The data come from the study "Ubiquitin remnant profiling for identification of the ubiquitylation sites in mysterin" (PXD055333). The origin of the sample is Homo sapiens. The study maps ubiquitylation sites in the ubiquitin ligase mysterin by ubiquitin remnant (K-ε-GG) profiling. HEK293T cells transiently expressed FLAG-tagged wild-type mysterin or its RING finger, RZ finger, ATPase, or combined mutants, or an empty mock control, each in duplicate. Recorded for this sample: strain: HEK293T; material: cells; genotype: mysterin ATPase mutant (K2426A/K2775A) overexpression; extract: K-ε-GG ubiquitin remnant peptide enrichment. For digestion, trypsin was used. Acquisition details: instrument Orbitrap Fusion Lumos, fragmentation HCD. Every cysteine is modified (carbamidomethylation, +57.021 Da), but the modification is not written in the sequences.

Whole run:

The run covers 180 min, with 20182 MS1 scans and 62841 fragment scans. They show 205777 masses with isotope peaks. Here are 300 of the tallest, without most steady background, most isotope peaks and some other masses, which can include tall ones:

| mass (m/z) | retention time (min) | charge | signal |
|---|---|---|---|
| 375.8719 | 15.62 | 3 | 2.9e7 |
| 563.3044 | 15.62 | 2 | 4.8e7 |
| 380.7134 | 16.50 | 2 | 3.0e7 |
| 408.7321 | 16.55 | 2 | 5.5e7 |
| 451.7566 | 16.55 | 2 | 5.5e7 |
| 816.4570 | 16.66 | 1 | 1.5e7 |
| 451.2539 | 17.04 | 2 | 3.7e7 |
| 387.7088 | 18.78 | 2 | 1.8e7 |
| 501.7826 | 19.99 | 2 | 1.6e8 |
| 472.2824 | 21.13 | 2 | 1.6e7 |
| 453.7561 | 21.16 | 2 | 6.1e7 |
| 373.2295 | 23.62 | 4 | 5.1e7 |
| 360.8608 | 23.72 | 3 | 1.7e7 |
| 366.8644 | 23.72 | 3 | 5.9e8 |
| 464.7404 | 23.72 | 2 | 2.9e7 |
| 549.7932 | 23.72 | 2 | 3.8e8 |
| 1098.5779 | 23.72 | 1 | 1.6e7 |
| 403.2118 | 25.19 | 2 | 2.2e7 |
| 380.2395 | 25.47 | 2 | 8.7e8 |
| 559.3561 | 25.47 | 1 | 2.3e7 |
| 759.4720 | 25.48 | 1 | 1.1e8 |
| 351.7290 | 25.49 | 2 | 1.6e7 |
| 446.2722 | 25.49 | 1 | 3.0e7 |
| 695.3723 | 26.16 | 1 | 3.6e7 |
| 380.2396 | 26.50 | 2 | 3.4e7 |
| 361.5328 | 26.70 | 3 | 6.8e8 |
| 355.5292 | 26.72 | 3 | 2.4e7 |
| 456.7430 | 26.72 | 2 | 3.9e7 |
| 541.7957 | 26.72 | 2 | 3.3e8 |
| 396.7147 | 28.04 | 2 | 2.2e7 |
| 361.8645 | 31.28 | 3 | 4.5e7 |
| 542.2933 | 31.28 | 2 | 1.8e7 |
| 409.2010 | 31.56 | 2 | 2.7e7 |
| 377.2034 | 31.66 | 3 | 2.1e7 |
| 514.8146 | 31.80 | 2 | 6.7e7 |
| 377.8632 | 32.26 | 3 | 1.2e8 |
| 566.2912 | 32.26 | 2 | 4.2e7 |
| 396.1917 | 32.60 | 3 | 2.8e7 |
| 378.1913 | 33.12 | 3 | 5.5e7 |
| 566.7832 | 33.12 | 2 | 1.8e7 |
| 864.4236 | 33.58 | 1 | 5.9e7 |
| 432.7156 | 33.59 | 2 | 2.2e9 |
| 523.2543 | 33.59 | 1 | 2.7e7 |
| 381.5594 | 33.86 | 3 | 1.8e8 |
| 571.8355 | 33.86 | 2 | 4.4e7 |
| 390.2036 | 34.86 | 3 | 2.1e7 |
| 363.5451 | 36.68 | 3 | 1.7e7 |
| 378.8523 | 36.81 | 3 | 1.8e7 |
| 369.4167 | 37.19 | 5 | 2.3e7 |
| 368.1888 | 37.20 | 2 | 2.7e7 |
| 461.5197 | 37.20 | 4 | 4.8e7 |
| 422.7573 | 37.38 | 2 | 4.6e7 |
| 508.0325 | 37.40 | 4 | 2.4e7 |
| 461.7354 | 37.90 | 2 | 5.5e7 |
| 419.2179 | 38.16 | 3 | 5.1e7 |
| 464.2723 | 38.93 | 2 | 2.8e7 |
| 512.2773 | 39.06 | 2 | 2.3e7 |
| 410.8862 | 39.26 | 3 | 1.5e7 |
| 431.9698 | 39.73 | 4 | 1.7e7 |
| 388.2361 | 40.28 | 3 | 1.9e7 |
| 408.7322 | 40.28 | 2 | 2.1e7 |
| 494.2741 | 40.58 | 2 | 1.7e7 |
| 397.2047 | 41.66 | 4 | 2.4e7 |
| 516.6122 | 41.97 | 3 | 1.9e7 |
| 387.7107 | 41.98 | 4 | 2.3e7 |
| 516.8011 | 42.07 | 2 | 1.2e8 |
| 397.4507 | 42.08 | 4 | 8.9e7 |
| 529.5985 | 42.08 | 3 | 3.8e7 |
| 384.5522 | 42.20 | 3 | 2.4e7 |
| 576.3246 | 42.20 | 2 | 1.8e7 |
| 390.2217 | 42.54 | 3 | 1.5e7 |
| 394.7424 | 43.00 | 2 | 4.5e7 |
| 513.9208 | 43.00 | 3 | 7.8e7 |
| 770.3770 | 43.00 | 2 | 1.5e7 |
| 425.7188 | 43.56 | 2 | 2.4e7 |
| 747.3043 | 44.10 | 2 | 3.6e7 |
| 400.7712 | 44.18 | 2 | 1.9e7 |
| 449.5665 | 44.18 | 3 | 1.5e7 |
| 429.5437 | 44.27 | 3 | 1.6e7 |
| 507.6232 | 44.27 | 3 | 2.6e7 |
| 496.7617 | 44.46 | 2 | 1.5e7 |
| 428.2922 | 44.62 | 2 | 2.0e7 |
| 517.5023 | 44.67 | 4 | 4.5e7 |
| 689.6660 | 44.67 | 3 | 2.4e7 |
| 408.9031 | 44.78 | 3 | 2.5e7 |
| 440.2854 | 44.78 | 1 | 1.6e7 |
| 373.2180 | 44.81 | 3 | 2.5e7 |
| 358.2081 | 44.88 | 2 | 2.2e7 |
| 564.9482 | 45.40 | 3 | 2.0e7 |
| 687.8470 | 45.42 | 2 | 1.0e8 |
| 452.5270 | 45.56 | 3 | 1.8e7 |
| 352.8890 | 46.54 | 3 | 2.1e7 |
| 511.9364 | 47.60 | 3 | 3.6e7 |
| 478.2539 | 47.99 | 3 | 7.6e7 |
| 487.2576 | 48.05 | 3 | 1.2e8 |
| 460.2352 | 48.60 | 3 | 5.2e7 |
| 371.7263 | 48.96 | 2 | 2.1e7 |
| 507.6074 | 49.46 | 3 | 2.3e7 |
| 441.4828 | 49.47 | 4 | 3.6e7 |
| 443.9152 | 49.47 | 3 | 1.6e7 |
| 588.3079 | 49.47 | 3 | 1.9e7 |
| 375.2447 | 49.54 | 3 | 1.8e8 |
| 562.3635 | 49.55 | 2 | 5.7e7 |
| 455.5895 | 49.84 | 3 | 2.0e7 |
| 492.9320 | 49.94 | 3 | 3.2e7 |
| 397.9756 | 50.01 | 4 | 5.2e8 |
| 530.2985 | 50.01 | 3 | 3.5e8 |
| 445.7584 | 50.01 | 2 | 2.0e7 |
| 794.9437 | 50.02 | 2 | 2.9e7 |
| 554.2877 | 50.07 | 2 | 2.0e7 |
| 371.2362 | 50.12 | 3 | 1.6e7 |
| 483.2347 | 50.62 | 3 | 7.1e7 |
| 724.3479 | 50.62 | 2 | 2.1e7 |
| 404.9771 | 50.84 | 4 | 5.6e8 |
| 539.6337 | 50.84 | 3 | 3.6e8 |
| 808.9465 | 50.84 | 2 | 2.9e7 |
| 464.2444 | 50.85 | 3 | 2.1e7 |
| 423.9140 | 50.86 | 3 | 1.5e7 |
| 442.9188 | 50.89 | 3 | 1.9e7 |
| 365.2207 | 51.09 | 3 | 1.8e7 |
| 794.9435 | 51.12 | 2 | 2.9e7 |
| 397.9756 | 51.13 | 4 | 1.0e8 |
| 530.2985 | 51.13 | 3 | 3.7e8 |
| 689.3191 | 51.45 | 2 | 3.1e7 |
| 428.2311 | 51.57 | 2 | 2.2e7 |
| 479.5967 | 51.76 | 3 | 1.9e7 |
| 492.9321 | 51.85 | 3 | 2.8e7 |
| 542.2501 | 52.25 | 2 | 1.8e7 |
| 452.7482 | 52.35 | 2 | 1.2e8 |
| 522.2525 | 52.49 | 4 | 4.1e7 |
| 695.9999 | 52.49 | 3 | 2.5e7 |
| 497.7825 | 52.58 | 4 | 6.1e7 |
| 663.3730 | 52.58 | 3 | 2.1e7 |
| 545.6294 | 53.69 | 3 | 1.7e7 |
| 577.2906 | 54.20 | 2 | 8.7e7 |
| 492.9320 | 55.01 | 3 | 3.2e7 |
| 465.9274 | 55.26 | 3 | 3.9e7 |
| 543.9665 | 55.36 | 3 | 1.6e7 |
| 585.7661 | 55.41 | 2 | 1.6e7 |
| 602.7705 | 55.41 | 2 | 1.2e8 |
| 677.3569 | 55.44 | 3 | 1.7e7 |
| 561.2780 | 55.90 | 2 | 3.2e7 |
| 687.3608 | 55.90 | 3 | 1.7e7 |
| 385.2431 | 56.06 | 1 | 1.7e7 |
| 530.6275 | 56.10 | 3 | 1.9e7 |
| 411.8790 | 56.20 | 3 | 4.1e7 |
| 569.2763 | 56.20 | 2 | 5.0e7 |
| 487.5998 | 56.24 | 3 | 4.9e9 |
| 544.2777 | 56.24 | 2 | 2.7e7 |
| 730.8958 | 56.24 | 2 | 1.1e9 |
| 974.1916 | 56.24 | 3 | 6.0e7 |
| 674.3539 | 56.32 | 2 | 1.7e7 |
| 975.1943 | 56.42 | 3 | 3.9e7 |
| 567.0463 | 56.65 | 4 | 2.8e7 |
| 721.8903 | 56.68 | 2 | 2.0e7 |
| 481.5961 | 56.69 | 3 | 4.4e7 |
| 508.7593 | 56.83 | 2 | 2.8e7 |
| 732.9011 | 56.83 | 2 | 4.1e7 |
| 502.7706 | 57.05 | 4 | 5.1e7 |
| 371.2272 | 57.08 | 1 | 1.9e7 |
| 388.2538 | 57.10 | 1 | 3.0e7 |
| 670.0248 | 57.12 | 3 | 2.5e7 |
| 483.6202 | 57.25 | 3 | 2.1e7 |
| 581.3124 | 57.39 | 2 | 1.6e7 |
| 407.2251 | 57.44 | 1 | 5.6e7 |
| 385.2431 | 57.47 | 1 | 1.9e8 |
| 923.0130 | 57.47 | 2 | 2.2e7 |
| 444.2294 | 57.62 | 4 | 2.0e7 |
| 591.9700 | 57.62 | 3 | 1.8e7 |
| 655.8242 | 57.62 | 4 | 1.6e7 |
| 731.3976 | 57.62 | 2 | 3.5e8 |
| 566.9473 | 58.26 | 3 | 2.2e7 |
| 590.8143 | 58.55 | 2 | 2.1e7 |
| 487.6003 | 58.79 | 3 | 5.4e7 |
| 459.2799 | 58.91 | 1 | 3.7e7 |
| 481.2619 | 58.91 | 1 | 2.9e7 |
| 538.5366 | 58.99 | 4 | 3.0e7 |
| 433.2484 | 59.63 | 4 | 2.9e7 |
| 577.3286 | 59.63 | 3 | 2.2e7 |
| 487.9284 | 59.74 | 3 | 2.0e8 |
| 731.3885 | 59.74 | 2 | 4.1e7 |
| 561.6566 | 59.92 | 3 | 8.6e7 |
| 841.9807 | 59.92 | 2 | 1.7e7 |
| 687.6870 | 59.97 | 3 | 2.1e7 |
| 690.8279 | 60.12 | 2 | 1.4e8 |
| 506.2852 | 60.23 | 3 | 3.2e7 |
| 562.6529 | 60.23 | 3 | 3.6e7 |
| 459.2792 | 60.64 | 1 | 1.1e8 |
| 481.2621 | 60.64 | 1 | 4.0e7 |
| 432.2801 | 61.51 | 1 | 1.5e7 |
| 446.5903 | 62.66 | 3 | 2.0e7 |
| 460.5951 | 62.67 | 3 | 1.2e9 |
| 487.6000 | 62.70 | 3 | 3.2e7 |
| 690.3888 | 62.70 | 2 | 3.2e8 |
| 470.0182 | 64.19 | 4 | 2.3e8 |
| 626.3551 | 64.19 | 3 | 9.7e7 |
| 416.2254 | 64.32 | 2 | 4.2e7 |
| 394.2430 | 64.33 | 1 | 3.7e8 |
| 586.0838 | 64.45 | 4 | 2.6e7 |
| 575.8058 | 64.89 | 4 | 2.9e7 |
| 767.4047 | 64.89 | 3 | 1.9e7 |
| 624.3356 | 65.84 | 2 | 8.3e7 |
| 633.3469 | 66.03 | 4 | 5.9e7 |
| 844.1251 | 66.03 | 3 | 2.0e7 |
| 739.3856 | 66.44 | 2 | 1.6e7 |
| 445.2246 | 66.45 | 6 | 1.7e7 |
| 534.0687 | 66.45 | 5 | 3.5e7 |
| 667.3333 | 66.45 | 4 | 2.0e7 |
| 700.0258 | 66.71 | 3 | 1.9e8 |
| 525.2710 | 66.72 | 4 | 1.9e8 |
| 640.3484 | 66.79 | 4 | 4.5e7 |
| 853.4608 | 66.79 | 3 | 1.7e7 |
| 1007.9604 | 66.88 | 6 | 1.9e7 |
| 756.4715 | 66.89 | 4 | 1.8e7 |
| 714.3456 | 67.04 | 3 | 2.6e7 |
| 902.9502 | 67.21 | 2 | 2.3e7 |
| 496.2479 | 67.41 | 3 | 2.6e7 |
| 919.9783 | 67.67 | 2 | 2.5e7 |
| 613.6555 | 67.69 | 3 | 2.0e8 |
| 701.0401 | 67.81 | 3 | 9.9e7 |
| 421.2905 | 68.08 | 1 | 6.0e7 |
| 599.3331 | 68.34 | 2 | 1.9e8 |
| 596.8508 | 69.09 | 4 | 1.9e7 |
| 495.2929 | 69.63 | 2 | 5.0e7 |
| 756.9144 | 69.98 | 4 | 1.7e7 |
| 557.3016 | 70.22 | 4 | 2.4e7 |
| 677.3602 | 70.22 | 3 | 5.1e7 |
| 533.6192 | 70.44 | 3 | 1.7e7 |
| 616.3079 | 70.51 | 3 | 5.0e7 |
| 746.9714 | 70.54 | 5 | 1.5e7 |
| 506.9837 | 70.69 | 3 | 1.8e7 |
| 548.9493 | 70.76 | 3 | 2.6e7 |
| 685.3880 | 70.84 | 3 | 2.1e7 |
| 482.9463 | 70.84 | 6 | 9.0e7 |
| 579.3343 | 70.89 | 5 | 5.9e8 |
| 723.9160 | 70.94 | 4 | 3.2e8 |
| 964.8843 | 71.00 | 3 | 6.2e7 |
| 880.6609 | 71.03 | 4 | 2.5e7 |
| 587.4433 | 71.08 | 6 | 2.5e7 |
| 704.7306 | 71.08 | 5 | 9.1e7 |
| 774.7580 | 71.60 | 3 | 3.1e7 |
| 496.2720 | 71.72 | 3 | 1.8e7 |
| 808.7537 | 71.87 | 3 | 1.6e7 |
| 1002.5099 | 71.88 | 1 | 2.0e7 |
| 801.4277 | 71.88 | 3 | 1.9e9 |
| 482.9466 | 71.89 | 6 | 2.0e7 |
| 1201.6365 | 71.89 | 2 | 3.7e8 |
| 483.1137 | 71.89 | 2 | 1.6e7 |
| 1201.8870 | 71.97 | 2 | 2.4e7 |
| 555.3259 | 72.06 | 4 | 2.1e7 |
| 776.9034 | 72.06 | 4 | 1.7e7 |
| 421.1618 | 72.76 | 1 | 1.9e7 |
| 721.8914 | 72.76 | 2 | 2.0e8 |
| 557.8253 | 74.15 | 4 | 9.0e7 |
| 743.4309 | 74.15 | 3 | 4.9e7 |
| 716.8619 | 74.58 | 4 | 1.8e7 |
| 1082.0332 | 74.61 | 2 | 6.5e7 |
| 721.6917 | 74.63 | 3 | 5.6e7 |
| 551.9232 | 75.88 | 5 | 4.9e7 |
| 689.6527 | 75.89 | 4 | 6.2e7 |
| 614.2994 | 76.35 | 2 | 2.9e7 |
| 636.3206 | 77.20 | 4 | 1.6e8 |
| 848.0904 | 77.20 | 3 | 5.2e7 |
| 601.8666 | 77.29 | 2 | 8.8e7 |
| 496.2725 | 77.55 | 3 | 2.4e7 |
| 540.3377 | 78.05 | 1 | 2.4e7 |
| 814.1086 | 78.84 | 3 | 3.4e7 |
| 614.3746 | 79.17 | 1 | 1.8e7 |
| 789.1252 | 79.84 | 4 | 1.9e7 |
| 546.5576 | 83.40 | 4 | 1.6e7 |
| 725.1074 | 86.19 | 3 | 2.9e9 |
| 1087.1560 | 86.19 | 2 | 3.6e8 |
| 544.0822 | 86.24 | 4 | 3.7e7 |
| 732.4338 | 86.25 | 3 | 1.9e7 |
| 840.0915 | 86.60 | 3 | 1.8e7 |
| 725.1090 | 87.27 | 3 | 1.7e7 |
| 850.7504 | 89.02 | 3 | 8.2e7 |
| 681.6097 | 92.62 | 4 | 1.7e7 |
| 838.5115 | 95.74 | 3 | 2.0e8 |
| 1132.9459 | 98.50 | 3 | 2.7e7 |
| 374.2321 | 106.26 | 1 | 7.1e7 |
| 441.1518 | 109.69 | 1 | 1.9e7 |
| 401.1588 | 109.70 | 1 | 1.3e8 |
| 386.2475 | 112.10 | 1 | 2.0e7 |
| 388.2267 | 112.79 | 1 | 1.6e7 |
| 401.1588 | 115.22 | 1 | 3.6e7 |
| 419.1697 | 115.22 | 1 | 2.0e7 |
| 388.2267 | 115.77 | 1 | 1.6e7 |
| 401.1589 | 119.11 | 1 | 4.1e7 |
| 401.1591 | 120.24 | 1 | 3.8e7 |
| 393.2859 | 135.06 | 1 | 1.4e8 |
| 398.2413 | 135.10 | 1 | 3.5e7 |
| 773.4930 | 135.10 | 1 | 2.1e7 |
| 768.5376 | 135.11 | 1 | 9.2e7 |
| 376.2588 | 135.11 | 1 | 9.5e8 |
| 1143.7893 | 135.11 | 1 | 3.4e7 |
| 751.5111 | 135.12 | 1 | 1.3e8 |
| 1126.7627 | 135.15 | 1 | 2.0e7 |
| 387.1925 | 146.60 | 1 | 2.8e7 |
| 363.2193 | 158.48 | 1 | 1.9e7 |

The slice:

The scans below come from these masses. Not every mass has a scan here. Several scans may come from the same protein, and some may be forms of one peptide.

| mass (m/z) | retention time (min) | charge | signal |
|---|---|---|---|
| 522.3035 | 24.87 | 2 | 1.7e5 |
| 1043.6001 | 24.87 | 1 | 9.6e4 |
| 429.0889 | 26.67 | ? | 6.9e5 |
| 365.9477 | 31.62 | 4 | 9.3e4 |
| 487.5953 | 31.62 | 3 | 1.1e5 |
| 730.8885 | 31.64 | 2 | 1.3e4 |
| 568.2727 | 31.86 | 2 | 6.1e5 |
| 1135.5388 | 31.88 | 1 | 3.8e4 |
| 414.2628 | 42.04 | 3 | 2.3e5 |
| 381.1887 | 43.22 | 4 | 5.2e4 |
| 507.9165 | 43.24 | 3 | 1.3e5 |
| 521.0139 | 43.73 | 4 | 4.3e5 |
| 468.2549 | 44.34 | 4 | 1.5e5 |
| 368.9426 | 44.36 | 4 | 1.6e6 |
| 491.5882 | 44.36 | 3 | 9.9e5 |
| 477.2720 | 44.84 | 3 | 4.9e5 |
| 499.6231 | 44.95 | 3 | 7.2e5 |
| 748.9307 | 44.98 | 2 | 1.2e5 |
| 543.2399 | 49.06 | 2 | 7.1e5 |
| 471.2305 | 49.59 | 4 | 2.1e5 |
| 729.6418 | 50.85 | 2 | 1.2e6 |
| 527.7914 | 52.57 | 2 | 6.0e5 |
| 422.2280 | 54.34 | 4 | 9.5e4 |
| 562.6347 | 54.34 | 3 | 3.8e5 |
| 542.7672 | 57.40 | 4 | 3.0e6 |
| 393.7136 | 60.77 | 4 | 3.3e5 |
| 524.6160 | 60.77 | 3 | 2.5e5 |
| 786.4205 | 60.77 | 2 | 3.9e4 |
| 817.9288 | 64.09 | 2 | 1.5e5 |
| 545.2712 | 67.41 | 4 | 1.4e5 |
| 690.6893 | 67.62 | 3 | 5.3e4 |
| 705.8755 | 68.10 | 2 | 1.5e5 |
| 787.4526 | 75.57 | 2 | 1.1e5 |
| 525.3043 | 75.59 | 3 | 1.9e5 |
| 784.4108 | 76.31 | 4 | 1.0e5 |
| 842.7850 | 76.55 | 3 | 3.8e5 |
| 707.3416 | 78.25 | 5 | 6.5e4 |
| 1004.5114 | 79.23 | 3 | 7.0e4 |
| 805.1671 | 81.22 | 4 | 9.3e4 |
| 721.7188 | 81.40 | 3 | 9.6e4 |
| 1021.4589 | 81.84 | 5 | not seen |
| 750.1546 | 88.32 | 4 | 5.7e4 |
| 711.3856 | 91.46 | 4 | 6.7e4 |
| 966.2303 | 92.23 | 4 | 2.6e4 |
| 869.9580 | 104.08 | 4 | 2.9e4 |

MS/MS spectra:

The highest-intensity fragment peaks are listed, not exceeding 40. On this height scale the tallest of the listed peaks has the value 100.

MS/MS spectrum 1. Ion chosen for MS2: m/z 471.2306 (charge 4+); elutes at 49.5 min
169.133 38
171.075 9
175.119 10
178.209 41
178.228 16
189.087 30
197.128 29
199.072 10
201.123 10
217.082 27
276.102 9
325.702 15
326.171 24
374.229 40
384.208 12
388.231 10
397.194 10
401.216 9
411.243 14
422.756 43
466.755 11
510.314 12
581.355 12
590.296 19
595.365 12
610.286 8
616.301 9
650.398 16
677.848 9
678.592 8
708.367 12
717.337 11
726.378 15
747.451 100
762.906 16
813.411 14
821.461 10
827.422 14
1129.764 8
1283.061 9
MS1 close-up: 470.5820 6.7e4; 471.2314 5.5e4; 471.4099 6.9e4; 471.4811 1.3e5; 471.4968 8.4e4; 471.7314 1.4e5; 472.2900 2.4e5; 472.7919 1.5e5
Match: M(+15.99)SDGLDNEEKPPAPPLR
Certainty: 0.60
Other possibilities: something else 0.40
Fragment ions:
b2-CH4SO+	171.075
y1+	175.119
y6++	325.702
y7++	374.229
y6+	650.398
y7+	747.451

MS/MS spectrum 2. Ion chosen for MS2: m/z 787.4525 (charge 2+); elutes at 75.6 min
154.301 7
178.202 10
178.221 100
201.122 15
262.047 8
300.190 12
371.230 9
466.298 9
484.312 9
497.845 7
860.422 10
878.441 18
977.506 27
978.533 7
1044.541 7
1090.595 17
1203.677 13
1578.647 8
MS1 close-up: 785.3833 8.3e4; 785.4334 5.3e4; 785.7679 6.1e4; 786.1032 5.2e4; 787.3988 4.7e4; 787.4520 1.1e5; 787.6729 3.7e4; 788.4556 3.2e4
Match: SLVALLVETQMK(+114.04)K
Certainty: 0.95
Fragment ions:
b2+	201.122
b3+	300.190
b4+	371.230
b5-H2O+	466.298
b5+	484.312
y6-H2O+	860.422
y6+	878.441
y7+	977.506
y8+	1090.595
y9+	1203.677

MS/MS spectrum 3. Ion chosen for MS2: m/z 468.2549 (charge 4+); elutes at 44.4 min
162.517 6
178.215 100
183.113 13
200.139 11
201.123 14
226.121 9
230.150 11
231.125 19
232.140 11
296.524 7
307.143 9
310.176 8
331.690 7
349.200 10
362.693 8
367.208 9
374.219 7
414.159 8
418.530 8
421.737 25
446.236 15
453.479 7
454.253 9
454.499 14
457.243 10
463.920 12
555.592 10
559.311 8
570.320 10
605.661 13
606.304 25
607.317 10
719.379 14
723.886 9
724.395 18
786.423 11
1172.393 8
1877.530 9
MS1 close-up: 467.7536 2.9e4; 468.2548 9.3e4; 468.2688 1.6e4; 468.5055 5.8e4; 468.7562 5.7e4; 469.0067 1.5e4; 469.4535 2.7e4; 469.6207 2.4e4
Match: TKHPQLHIESK(+114.04)FYK
Certainty: 0.90
Fragment ions:
b2+	230.150
y2+	310.176
b3-H2O+	349.200
b3+	367.208
b7++	421.737
y3+	457.243

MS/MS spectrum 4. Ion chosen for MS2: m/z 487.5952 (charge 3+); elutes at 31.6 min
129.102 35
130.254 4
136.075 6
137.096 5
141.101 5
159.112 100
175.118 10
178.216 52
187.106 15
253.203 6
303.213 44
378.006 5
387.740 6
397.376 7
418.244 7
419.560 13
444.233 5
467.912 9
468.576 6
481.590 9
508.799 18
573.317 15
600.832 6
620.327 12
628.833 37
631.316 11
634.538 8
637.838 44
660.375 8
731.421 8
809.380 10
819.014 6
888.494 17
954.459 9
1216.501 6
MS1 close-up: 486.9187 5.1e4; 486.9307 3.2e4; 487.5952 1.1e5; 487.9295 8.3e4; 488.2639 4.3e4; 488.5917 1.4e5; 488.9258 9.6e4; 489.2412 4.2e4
Match: SVEEKDLK(+114.04)DKR
Certainty: 0.99
Fragment ions:
a2+	159.112
y1+	175.118
b2+	187.106
y2+	303.213
y3+	418.244
precursor-H2O+++	481.590
y7++	508.799
y8++	573.317
y9-H2O++	628.833
y9++	637.838
y4+	660.375
y6+	888.494

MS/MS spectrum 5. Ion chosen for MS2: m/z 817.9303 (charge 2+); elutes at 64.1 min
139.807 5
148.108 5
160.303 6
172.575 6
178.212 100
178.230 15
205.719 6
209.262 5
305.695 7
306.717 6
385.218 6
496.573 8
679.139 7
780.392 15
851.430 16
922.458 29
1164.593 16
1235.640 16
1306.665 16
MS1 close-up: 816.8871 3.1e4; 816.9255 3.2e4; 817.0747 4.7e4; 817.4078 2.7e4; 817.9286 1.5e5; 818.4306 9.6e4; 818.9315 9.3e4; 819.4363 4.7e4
Match: VASAAAK(+114.04)AALEEFSR
Certainty: 0.90
Fragment ions:
internal AAK(+114.04)	385.218
y6+	780.392
y7+	851.430
y8+	922.458
y9+	1164.593
y10+	1235.640
y11+	1306.665

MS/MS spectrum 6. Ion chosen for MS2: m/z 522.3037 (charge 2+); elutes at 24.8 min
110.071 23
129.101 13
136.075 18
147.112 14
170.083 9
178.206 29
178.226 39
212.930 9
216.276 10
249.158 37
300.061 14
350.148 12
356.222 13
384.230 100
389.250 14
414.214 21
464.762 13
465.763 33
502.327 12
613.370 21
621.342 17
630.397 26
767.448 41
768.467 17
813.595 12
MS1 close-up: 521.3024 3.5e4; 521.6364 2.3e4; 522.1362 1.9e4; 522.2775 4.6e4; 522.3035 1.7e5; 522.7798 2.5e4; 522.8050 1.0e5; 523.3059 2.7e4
Match: IYHQLK(+114.04)K
Certainty: 0.98
Fragment ions:
immonium H	110.071
y1-H2O+	129.101
immonium Y	136.075
y1+	147.112
a2+	249.158
y5++	384.230
y2+	389.250
b3+	414.214
y6++	465.763
y3+	502.327
y4-NH3+	613.370
internal HQLK(+114.04)	621.342
y4+	630.397
y5+	767.448

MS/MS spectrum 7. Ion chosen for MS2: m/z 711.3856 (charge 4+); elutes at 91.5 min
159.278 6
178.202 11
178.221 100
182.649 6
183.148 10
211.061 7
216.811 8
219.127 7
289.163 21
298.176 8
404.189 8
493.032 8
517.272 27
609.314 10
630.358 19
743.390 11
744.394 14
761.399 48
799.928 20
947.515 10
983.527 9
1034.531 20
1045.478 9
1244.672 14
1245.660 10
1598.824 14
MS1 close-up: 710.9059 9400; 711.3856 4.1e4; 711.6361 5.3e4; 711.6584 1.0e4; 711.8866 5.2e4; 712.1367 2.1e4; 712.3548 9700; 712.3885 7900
Match: K(+114.04)KELLQSCDVLGIPLSSVMIIDNR
Certainty: 0.50
Other possibilities: KK(+114.04)ELLQSCDVLGIPLSSVMIIDNR 0.40
Fragment ions (best match):
y2+	289.163
internal PLS	298.176
y3+	404.189
y4+	517.272
y5+	630.358
b12++	743.390
y6+	761.399
b13++	799.928
b17-NH3++	983.527
y9+	1034.531
y11+	1244.672

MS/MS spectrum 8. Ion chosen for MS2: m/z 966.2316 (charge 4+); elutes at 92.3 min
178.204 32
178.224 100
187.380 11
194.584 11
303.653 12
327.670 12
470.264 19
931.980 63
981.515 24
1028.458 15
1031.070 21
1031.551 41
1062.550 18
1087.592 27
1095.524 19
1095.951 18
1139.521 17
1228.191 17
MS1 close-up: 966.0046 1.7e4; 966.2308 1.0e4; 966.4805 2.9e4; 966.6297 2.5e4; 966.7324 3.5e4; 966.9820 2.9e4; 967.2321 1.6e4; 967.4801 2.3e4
Match: INSNYEFCDTYPAIIVVPTSVK(+114.04)DDDLSKVAAFR
Certainty: 0.40
Other possibilities: INSNYEFCDTYPAIIVVPTSVKDDDLSK(+114.04)VAAFR 0.20; something else 0.40
Fragment ions (best match):
y16++	931.980
y17++	981.515
y19++	1087.592
y22++	1228.191

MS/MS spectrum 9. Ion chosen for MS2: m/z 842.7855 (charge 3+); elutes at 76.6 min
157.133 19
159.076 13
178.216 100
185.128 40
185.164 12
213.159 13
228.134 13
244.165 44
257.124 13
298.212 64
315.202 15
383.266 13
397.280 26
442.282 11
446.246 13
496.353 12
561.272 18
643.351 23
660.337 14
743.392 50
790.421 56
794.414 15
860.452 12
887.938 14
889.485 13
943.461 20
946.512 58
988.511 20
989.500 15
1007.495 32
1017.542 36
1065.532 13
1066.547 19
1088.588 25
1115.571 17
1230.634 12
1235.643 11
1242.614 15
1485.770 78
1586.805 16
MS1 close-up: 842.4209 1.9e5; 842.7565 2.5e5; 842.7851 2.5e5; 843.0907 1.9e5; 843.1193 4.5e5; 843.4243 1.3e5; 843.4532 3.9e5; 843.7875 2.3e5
Match: ALIVVQQGMTPSAK(+114.04)QSLVDMAPK
Certainty: 0.99
Fragment ions:
a2+	157.133
internal SA	159.076
b2+	185.128
internal IV-CO	185.164
internal IV	213.159
internal VQ	228.134
y2+	244.165
internal QQ	257.124
b3+	298.212
y3+	315.202
b4+	397.280
y4+	446.246
b5+	496.353
y5+	561.272
y6+	660.337
y13++	743.392
y8+	860.452
y16++	887.938
y17-NH3++	943.461
y9+	988.511
y18-NH3++	1007.495
y19++	1065.532
y13+	1485.770
y14+	1586.805

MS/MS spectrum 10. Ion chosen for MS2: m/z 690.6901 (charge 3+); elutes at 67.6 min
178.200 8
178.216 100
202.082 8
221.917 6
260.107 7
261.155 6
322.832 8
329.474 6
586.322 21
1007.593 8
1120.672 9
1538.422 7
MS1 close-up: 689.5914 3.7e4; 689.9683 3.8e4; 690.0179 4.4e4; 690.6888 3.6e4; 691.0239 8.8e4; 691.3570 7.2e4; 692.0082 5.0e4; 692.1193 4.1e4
Match: SNTPILVDGK(+114.04)DVMPEVNK
Certainty: 0.60
Other possibilities: something else 0.40
Fragment ions:
b2+	202.082
y2+	261.155
y5+	586.322

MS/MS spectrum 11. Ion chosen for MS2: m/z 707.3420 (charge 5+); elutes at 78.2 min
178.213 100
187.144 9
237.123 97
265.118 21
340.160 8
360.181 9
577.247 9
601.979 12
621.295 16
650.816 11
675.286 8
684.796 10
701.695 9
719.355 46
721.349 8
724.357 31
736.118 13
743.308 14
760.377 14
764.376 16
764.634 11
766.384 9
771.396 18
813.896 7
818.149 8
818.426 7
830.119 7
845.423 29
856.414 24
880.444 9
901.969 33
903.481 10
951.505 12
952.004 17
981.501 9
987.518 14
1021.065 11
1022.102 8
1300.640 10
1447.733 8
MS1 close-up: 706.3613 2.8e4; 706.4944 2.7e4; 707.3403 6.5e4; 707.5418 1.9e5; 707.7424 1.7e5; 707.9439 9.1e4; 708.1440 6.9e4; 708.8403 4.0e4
Match: TYVDPHTYEDPNQAVLK(+114.04)FTTEIHPSCVTR
Certainty: 0.90
Fragment ions:
a2+	237.123
b2+	265.118
internal PNQ	340.160
y6++	360.181
y11++	650.816
y6+	719.355
y12++	724.357
internal PHTYED	743.308
y19+++	771.396
y13++	845.423
y7+	856.414
y14++	901.969
y15++	951.505
y15++ isotope	952.004
y11+	1300.640

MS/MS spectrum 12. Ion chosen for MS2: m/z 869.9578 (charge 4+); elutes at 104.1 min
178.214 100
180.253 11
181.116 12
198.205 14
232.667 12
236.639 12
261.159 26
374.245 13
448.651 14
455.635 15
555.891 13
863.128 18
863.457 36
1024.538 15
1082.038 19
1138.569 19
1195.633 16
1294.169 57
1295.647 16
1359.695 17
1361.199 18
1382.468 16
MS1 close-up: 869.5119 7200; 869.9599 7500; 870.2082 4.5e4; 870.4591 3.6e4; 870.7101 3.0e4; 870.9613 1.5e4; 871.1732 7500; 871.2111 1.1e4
Match: FLLVGQTMPTLLDEDLTK(+114.04)DGIEALSSRPFR
Certainty: 0.60
Other possibilities: something else 0.40
Fragment ions:
b2+	261.159
b3+	374.245
y22+++	863.128
y22+++ isotope	863.457
y17++	1024.538
y18++	1082.038
y19++	1138.569
y22++	1294.169
y23++	1359.695

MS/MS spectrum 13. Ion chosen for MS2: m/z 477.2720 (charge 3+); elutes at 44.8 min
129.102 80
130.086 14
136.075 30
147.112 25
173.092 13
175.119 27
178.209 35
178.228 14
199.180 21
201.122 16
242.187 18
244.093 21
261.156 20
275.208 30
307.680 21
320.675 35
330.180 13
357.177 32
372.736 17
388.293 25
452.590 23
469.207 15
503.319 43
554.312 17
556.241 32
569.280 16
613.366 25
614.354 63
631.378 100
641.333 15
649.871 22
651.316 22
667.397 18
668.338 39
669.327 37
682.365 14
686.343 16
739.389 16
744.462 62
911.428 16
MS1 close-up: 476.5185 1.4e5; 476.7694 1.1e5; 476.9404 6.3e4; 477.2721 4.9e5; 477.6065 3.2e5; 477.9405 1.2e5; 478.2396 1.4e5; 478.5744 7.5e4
Match: QDK(+114.04)SIIQDLKK
Certainty: 0.99
Fragment ions:
y1-H2O+	129.102
y1-NH3+	130.086
y1+	147.112
internal SI	201.122
internal LK	242.187
b2+	244.093
y2+	275.208
y5-NH3++	307.680
internal K(+114.04)S	330.180
internal IQD	357.177
y6++	372.736
y3+	388.293
b3-NH3+	469.207
y4+	503.319
b4-NH3+	556.241
y5-H2O+	613.366
y5-NH3+	614.354
y5+	631.378
b5-H2O+	668.338
b5-NH3+	669.327
b5+	686.343
y6+	744.462

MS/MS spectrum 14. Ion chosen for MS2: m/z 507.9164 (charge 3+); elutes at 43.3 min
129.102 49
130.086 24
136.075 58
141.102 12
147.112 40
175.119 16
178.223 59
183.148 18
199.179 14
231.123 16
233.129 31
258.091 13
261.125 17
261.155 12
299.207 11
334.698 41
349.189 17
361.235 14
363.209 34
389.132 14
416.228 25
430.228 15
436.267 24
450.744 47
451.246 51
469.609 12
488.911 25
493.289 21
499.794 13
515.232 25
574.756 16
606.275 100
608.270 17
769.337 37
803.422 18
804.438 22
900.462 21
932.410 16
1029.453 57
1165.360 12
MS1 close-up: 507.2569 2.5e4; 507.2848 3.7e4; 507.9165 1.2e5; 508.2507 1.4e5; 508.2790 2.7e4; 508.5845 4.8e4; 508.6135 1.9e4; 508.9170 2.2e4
Match: LK(+114.04)HPYYPCMAK
Certainty: 0.99
Fragment ions:
y1-H2O+	129.102
y1-NH3+	130.086
immonium Y	136.075
y1+	147.112
y3+	349.189
internal PCM	389.132
b3+	493.289
y8++	515.232
y5+	606.275
y6+	769.337
y7+	932.410
y8+	1029.453

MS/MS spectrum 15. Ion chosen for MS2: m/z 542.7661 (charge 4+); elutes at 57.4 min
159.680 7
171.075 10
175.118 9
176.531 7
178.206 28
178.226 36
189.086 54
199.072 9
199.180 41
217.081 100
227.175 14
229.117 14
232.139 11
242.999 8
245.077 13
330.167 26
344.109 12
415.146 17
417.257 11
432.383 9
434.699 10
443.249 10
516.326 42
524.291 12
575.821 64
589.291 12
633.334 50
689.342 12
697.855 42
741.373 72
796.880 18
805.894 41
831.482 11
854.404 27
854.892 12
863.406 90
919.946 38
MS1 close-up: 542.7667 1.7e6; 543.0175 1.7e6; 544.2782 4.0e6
Match: SEILDESEDYRDTVVK(+114.04)R
Certainty: 0.99
Fragment ions:
y1+	175.118
a2+	189.086
b2-H2O+	199.072
internal IL-CO	199.180
b2+	217.081
internal IL	227.175
internal LD	229.117
internal DE	245.077
b3+	330.167
y2+	417.257
b4+	443.249
y3+	516.326
y8++	575.821
y9++	633.334
y10-NH3++	689.342
y10++	697.855
y11++	741.373
y12-H2O++	796.880
y12++	805.894
y13-H2O++	854.404
y13-NH3++	854.892
y13++	863.406
y14++	919.946

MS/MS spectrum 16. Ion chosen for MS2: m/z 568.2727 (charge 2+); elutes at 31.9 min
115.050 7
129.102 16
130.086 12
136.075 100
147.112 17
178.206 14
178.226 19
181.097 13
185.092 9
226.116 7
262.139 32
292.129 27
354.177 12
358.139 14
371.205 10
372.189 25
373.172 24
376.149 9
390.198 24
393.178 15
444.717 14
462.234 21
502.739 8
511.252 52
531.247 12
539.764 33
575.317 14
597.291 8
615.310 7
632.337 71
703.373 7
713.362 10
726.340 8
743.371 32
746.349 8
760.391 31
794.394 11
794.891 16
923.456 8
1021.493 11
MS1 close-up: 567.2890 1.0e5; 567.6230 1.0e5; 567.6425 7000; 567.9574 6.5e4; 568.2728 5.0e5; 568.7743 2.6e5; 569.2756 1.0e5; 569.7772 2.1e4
Match: (-17.03)-QTYQK(+114.04)QDK
Certainty: 0.99
Fragment ions:
y1-H2O+	129.102
y1-NH3+	130.086
immonium Y	136.075
y1+	147.112
a2+	185.092
y2+	262.139
internal YQ	292.129
b3-H2O+	358.139
internal QK(+114.04)	371.205
y3-H2O+	372.189
y3-NH3+	373.172
b3+	376.149
y3+	390.198
internal TYQ	393.178
y6++	462.234
y4-NH3+	615.310
y4+	632.337
y5-NH3+	743.371
b5+	746.349
y5+	760.391
y6+	923.456

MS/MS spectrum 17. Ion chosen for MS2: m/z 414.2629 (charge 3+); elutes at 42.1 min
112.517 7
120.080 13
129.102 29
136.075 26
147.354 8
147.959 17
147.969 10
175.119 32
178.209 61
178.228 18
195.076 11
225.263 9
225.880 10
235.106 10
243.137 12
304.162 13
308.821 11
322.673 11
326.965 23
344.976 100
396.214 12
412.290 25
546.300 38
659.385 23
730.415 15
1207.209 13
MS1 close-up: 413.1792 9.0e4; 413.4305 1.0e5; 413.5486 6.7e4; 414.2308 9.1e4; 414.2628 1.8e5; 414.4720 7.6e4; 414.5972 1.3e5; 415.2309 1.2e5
Match: KAVLVALK(+114.04)ER
Certainty: 0.99
Fragment ions:
y1+	175.119
y2+	304.162
b4+	412.290
y3+	546.300
y4+	659.385
y5+	730.415

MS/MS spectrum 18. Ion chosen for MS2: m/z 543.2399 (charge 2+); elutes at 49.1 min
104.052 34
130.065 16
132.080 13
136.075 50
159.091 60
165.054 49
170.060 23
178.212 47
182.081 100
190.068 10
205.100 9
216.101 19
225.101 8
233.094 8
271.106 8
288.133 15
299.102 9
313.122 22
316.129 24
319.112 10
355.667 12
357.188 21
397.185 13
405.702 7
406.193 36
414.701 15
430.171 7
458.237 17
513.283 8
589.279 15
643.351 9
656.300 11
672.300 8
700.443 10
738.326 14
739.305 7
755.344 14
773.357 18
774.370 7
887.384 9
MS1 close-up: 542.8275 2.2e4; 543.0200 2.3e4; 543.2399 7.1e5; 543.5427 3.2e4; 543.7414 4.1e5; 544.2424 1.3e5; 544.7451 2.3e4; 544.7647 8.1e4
Match: WENK(+114.04)TMY
Certainty: 0.99
Fragment ions:
immonium M	104.052
immonium Y	136.075
immonium W	159.091
y1+	182.081
internal TM-CO	205.100
internal TM	233.094
a2+	288.133
y2+	313.122
b2+	316.129
internal NK(+114.04)	357.188
b3+	430.171
internal NK(+114.04)T	458.237
internal NK(+114.04)TM	589.279
y4+	656.300
b4+	672.300
b5-H2O+	755.344
b5+	773.357

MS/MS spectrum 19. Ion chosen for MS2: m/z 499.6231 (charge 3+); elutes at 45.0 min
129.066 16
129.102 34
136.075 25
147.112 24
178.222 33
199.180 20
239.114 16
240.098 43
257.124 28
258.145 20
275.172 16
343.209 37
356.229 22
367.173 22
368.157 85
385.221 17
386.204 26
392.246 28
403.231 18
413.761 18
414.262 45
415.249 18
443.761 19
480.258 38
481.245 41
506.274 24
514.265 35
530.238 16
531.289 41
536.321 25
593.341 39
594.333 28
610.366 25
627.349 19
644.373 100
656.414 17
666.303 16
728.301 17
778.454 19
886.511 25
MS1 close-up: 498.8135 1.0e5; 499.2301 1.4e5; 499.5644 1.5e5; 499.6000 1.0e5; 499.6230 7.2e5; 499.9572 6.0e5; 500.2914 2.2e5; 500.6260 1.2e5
Match: QQQLLK(+114.04)LQQQK
Certainty: 0.99
Fragment ions:
y1-H2O+	129.102
y1+	147.112
b2-H2O+	239.114
b2-NH3+	240.098
b2+	257.124
y2-NH3+	258.145
y2+	275.172
internal LK(+114.04)	356.229
b3-H2O+	367.173
b3-NH3+	368.157
y3-H2O+	385.221
y3-NH3+	386.204
y3+	403.231
y6++	443.761
b4-H2O+	480.258
b4-NH3+	481.245
y4-NH3+	514.265
y4+	531.289
b5-H2O+	593.341
y5-NH3+	627.349
y5+	644.373
y6+	886.511

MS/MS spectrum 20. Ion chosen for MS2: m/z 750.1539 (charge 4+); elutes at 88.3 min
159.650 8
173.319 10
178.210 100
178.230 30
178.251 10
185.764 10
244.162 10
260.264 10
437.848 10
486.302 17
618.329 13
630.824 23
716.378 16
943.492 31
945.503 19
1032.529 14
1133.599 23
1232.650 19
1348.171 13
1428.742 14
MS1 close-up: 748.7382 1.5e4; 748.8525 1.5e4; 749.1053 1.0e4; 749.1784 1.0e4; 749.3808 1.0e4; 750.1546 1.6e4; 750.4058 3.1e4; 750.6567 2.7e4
Match: LPMLYPEVIQQVSAPVVTSTTQEK(+114.04)PK
Certainty: 0.90
Fragment ions:
y2+	244.162
y3+	486.302
b5+	618.329
b8+	943.492
y7+	945.503
y8+	1032.529
y9+	1133.599
y10+	1232.650
y12+	1428.742

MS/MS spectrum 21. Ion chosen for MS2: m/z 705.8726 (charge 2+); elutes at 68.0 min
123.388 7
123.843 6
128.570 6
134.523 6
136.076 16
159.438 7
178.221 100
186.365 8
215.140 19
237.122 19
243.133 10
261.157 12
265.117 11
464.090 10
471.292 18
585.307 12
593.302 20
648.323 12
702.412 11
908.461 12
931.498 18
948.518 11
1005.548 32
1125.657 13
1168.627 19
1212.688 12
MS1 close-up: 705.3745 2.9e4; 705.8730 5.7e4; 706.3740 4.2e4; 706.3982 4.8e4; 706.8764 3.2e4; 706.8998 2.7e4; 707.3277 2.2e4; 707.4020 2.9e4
Match: ELYGK(+114.04)IAEAFR
Certainty: 0.90
Fragment ions:
immonium Y	136.076
a2+	215.140
b2+	243.133
y5+	593.302
y7-NH3+	931.498
y7+	948.518
y8+	1005.548
y9+	1168.627

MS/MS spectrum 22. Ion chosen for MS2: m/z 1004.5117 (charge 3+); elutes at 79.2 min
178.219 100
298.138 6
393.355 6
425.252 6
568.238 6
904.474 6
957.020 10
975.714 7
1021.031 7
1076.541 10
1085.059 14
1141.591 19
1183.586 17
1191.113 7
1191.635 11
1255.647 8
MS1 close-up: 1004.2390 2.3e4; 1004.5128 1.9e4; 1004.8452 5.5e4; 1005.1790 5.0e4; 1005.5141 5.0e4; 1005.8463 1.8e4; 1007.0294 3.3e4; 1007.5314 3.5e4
Match: VSEWEVIQESGTK(+114.04)LKPMYGPGYTGLK
Certainty: 0.30
Other possibilities: VSEWEVIQESGTKLK(+114.04)PMYGPGYTGLK 0.25; something else 0.45
Fragment ions (best match):
b3-H2O+	298.138
y16-NH3++	904.474
y18++	1021.031
y19-NH3++	1076.541
y19++	1085.059
y20++	1141.591
y11+	1183.586
y21++	1191.113
y22++	1255.647

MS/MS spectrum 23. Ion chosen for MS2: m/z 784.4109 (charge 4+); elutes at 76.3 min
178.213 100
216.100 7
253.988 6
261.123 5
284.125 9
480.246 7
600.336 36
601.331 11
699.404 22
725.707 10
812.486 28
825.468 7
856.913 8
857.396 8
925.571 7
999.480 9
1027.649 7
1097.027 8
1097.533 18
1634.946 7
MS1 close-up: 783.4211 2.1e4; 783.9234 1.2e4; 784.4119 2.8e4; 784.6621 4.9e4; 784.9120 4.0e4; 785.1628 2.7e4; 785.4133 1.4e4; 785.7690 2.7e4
Match: ENVK(+114.04)TGVKPDASDQEPEGLTLLVPDIQK
Certainty: 0.30
Other possibilities: ENVKTGVK(+114.04)PDASDQEPEGLTLLVPDIQK 0.30; something else 0.40
Fragment ions (best match):
a2+	216.100
internal PDA	284.125
y5+	600.336
y6+	699.404
y7+	812.486
b15++	856.913
y8+	925.571
b20-NH3++	1097.027
b20-NH3++ isotope	1097.533

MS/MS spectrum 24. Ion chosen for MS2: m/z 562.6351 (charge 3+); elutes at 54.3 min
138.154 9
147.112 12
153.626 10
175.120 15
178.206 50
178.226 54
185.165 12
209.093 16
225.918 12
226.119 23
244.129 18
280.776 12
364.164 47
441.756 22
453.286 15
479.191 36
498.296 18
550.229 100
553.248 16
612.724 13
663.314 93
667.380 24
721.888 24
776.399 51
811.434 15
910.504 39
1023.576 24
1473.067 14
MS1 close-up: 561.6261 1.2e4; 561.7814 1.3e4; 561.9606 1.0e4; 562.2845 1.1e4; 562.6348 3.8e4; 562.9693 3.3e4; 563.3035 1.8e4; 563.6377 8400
Match: DKPLK(+114.04)DVIIADCGK
Certainty: 0.99
Fragment ions:
y1+	147.112
b2-H2O+	226.119
b2+	244.129
y3+	364.164
internal PLK(+114.04)	453.286
y4+	479.191
y5+	550.229
y6+	663.314
internal PLK(+114.04)DV	667.380
y12++	721.888
y7+	776.399
b6+	811.434
b7+	910.504
b8+	1023.576

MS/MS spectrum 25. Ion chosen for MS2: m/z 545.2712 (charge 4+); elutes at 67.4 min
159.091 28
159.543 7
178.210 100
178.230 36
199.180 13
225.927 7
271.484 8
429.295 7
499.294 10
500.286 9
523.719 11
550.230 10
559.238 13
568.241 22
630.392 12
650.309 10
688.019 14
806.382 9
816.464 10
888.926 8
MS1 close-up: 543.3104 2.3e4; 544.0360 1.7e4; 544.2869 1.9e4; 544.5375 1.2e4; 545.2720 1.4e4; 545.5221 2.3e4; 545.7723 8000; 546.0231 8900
Match: ENSHHWSWAVQWLQK(+114.04)K
Certainty: 0.55
Other possibilities: something else 0.45
Fragment ions:
immonium W	159.091
y3-NH3+	500.286
b8-H2O++	523.719
b9-H2O++	559.238
b9++	568.241
y4+	630.392
y5+	816.464

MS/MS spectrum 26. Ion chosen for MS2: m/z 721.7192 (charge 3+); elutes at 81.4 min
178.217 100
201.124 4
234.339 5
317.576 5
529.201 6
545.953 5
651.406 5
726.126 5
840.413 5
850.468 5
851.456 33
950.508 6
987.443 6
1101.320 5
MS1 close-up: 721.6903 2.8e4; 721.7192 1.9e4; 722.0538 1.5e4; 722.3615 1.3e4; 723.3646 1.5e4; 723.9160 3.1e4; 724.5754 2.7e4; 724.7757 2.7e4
Match: K(+114.04)MAAGDIGELLVPHMPTIR
Certainty: 0.60
Other possibilities: something else 0.40
Fragment ions:
b8-H2O+	840.413
y7+	851.456
y8+	950.508
b9+	987.443

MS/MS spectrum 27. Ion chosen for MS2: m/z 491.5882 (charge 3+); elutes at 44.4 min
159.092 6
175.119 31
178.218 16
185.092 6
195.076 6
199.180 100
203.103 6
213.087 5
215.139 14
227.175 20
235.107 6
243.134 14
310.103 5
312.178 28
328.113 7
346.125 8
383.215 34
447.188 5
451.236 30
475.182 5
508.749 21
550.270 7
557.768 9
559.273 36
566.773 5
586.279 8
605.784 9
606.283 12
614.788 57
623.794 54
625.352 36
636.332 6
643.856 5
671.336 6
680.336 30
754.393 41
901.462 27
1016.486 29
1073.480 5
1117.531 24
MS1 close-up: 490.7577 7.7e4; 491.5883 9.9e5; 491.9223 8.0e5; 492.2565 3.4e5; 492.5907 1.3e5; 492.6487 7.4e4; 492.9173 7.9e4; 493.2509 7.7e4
Match: IIETDFEK(+114.04)AHR
Certainty: 0.99
Fragment ions:
y1+	175.119
a2+	199.180
internal IE-CO	215.139
b2+	227.175
internal IE	243.134
y2+	312.178
internal ETD-H2O	328.113
internal ETD	346.125
y3+	383.215
y6++	451.236
y7++	508.749
y8-H2O++	550.270
y8++	559.273
y9-H2O++	614.788
y9++	623.794
y4+	625.352
y10-H2O++	671.336
y10++	680.336
y5+	754.393
y6+	901.462
y7+	1016.486
y8+	1117.531

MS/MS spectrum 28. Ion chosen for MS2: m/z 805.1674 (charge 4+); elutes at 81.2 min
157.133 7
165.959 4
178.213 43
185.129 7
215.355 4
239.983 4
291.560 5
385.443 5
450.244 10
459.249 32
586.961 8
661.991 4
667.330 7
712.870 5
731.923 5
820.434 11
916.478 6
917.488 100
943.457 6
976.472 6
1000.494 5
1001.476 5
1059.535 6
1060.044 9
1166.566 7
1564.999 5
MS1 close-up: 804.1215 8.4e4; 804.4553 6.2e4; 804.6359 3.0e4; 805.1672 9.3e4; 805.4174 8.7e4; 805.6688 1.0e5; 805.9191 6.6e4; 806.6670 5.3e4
Match: LAPNEFPHK(+114.04)LYIQNYTSAVPGTCLTIR
Certainty: 0.60
Other possibilities: something else 0.40
Fragment ions:
a2+	157.133
b2+	185.129
y8-H2O++	450.244
y8++	459.249
b11++	712.870
y7+	820.434
y8+	917.488

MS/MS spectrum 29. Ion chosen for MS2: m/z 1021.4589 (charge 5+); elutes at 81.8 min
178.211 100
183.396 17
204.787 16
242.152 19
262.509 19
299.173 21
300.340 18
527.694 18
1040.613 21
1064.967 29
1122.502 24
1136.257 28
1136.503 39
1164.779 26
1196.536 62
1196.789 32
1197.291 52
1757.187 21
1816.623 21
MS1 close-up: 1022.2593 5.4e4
Match: no reliable match

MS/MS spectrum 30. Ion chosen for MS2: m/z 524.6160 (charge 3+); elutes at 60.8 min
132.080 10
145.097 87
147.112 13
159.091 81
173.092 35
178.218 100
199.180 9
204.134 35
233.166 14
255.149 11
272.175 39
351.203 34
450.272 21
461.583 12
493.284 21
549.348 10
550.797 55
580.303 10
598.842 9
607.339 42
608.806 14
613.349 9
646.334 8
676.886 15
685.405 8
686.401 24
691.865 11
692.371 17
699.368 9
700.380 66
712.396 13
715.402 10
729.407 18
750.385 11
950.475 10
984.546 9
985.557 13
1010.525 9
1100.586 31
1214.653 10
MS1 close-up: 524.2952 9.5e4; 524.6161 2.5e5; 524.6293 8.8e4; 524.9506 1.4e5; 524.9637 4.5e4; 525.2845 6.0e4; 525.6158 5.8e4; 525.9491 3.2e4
Match: TAWLDGK(+114.04)HVVFGK
Certainty: 0.99
Fragment ions:
a2+	145.097
y1+	147.112
immonium W	159.091
b2+	173.092
y2+	204.134
y3+	351.203
y4+	450.272
y8++	493.284
y9++	550.797
y10++	607.339
y6+	686.401
y11-NH3++	691.865
y11-NH3++ isotope	692.371
y11++	700.380
y8+	985.557
y9+	1100.586

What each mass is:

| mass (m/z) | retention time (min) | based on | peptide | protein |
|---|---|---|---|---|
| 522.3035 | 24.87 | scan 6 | IYHQLK(+114.04)K | VARS1 |
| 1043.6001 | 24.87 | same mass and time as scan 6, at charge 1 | IYHQLK(+114.04)K | VARS1 |
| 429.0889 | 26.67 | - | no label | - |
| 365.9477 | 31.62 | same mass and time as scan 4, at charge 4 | SVEEKDLK(+114.04)DKR | USP24 |
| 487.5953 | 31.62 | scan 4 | SVEEKDLK(+114.04)DKR | USP24 |
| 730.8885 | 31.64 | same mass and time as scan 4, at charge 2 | SVEEKDLK(+114.04)DKR | USP24 |
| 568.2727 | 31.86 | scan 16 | (-17.03)-QTYQK(+114.04)QDK | USP24 |
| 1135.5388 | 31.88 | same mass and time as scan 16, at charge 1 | (-17.03)-QTYQK(+114.04)QDK | USP24 |
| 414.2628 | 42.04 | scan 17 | KAVLVALK(+114.04)ER | VARS1 |
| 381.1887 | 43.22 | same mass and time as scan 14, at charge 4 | LK(+114.04)HPYYPCMAK | USP24 |
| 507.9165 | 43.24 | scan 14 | LK(+114.04)HPYYPCMAK | USP24 |
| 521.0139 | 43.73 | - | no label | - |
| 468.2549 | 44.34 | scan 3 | TKHPQLHIESK(+114.04)FYK | CSNK1E |
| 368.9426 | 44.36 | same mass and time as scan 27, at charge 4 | IIETDFEK(+114.04)AHR | SLC39A3 |
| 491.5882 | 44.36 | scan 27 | IIETDFEK(+114.04)AHR | SLC39A3 |
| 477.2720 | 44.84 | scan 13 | QDK(+114.04)SIIQDLKK | USP24 |
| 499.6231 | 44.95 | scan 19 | QQQLLK(+114.04)LQQQK | BIRC6 |
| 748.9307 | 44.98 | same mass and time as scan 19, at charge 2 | QQQLLK(+114.04)LQQQK | BIRC6 |
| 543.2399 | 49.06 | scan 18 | WENK(+114.04)TMY | DYNLT1 |
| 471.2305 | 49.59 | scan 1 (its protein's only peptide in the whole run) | M(+15.99)SDGLDNEEKPPAPPLR (uncertain) | PAK3, if the peptide is right (rests on one peptide) |
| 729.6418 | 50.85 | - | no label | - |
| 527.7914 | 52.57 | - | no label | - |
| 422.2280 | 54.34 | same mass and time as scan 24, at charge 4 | DKPLK(+114.04)DVIIADCGK | PPIB |
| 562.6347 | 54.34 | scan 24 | DKPLK(+114.04)DVIIADCGK | PPIB |
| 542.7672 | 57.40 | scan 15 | SEILDESEDYRDTVVK(+114.04)R | CNNM3 |
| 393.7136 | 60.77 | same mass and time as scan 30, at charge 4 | TAWLDGK(+114.04)HVVFGK | PPIB |
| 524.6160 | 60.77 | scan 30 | TAWLDGK(+114.04)HVVFGK | PPIB |
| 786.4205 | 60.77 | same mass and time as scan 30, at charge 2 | TAWLDGK(+114.04)HVVFGK | PPIB |
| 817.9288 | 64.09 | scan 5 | VASAAAK(+114.04)AALEEFSR | SMARCC1 |
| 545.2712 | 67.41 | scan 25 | ENSHHWSWAVQWLQK(+114.04)K (uncertain) | USP24, if the peptide is right |
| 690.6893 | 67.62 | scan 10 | SNTPILVDGK(+114.04)DVMPEVNK (uncertain) | GPI, if the peptide is right |
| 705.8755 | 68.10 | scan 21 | ELYGK(+114.04)IAEAFR | GIPC1 |
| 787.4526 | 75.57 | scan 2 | SLVALLVETQMK(+114.04)K | SMARCC1 (or a close relative) |
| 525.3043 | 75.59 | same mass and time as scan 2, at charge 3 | SLVALLVETQMK(+114.04)K | SMARCC1 (or a close relative) |
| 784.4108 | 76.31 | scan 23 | ENVK(+114.04)TGVKPDASDQEPEGLTLLVPDIQK (only a guess) | BIRC6, if the peptide is right |
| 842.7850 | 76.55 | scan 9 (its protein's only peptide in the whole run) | ALIVVQQGMTPSAK(+114.04)QSLVDMAPK | POLR2E (rests on one peptide) |
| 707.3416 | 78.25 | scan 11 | TYVDPHTYEDPNQAVLK(+114.04)FTTEIHPSCVTR | EPHA2 |
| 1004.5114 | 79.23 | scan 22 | VSEWEVIQESGTK(+114.04)LKPMYGPGYTGLK (only a guess) | USP13, if the peptide is right |
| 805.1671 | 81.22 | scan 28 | LAPNEFPHK(+114.04)LYIQNYTSAVPGTCLTIR (uncertain) | SNX27, if the peptide is right |
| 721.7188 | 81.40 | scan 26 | K(+114.04)MAAGDIGELLVPHMPTIR (uncertain) | USP13, if the peptide is right |
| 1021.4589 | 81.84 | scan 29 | no label | - |
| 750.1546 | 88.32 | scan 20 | LPMLYPEVIQQVSAPVVTSTTQEK(+114.04)PK | BIRC6 |
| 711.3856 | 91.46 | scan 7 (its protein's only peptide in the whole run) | K(+114.04)KELLQSCDVLGIPLSSVMIIDNR (site uncertain) | PIGL (rests on one peptide) |
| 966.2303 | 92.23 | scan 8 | INSNYEFCDTYPAIIVVPTSVK(+114.04)DDDLSKVAAFR (only a guess) | MTMR1, if the peptide is right |
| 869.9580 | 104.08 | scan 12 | FLLVGQTMPTLLDEDLTK(+114.04)DGIEALSSRPFR (uncertain) | USP24, if the peptide is right |

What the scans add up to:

- Scans 2 and 5: 2 peptides of SWI/SNF complex subunit SMARCC1 (SMARCC1, Q92922). These scans cover residues 710-724 and 894-906 of its 1105 residues. 1 of the peptides could also come from a close relative.
- Scans 4, 13, 14 and 16: 4 peptides of Ubiquitin carboxyl-terminal hydrolase 24 (USP24, Q9UPU5). These scans cover residues 347-357, 649-664 and 2153-2163 of its 2620 residues. Scans 12 and 25 may belong here too.
- Scans 6 and 17: 2 peptides of Valine--tRNA ligase (VARS1, P26640). These scans cover residues 427-433 and 638-647 of its 1264 residues.
- Scans 19 and 20: 2 peptides of Dual E2 ubiquitin-conjugating enzyme/E3 ubiquitin-protein ligase BIRC6 (BIRC6, Q9NR09). These scans cover residues 1638-1648 and 4087-4112 of its 4857 residues. Scan 23 may belong here too.
- Scans 24 and 30: 2 peptides of Peptidyl-prolyl cis-trans isomerase B (PPIB, P23284). These scans cover residues 159-171 and 191-204 of its 216 residues.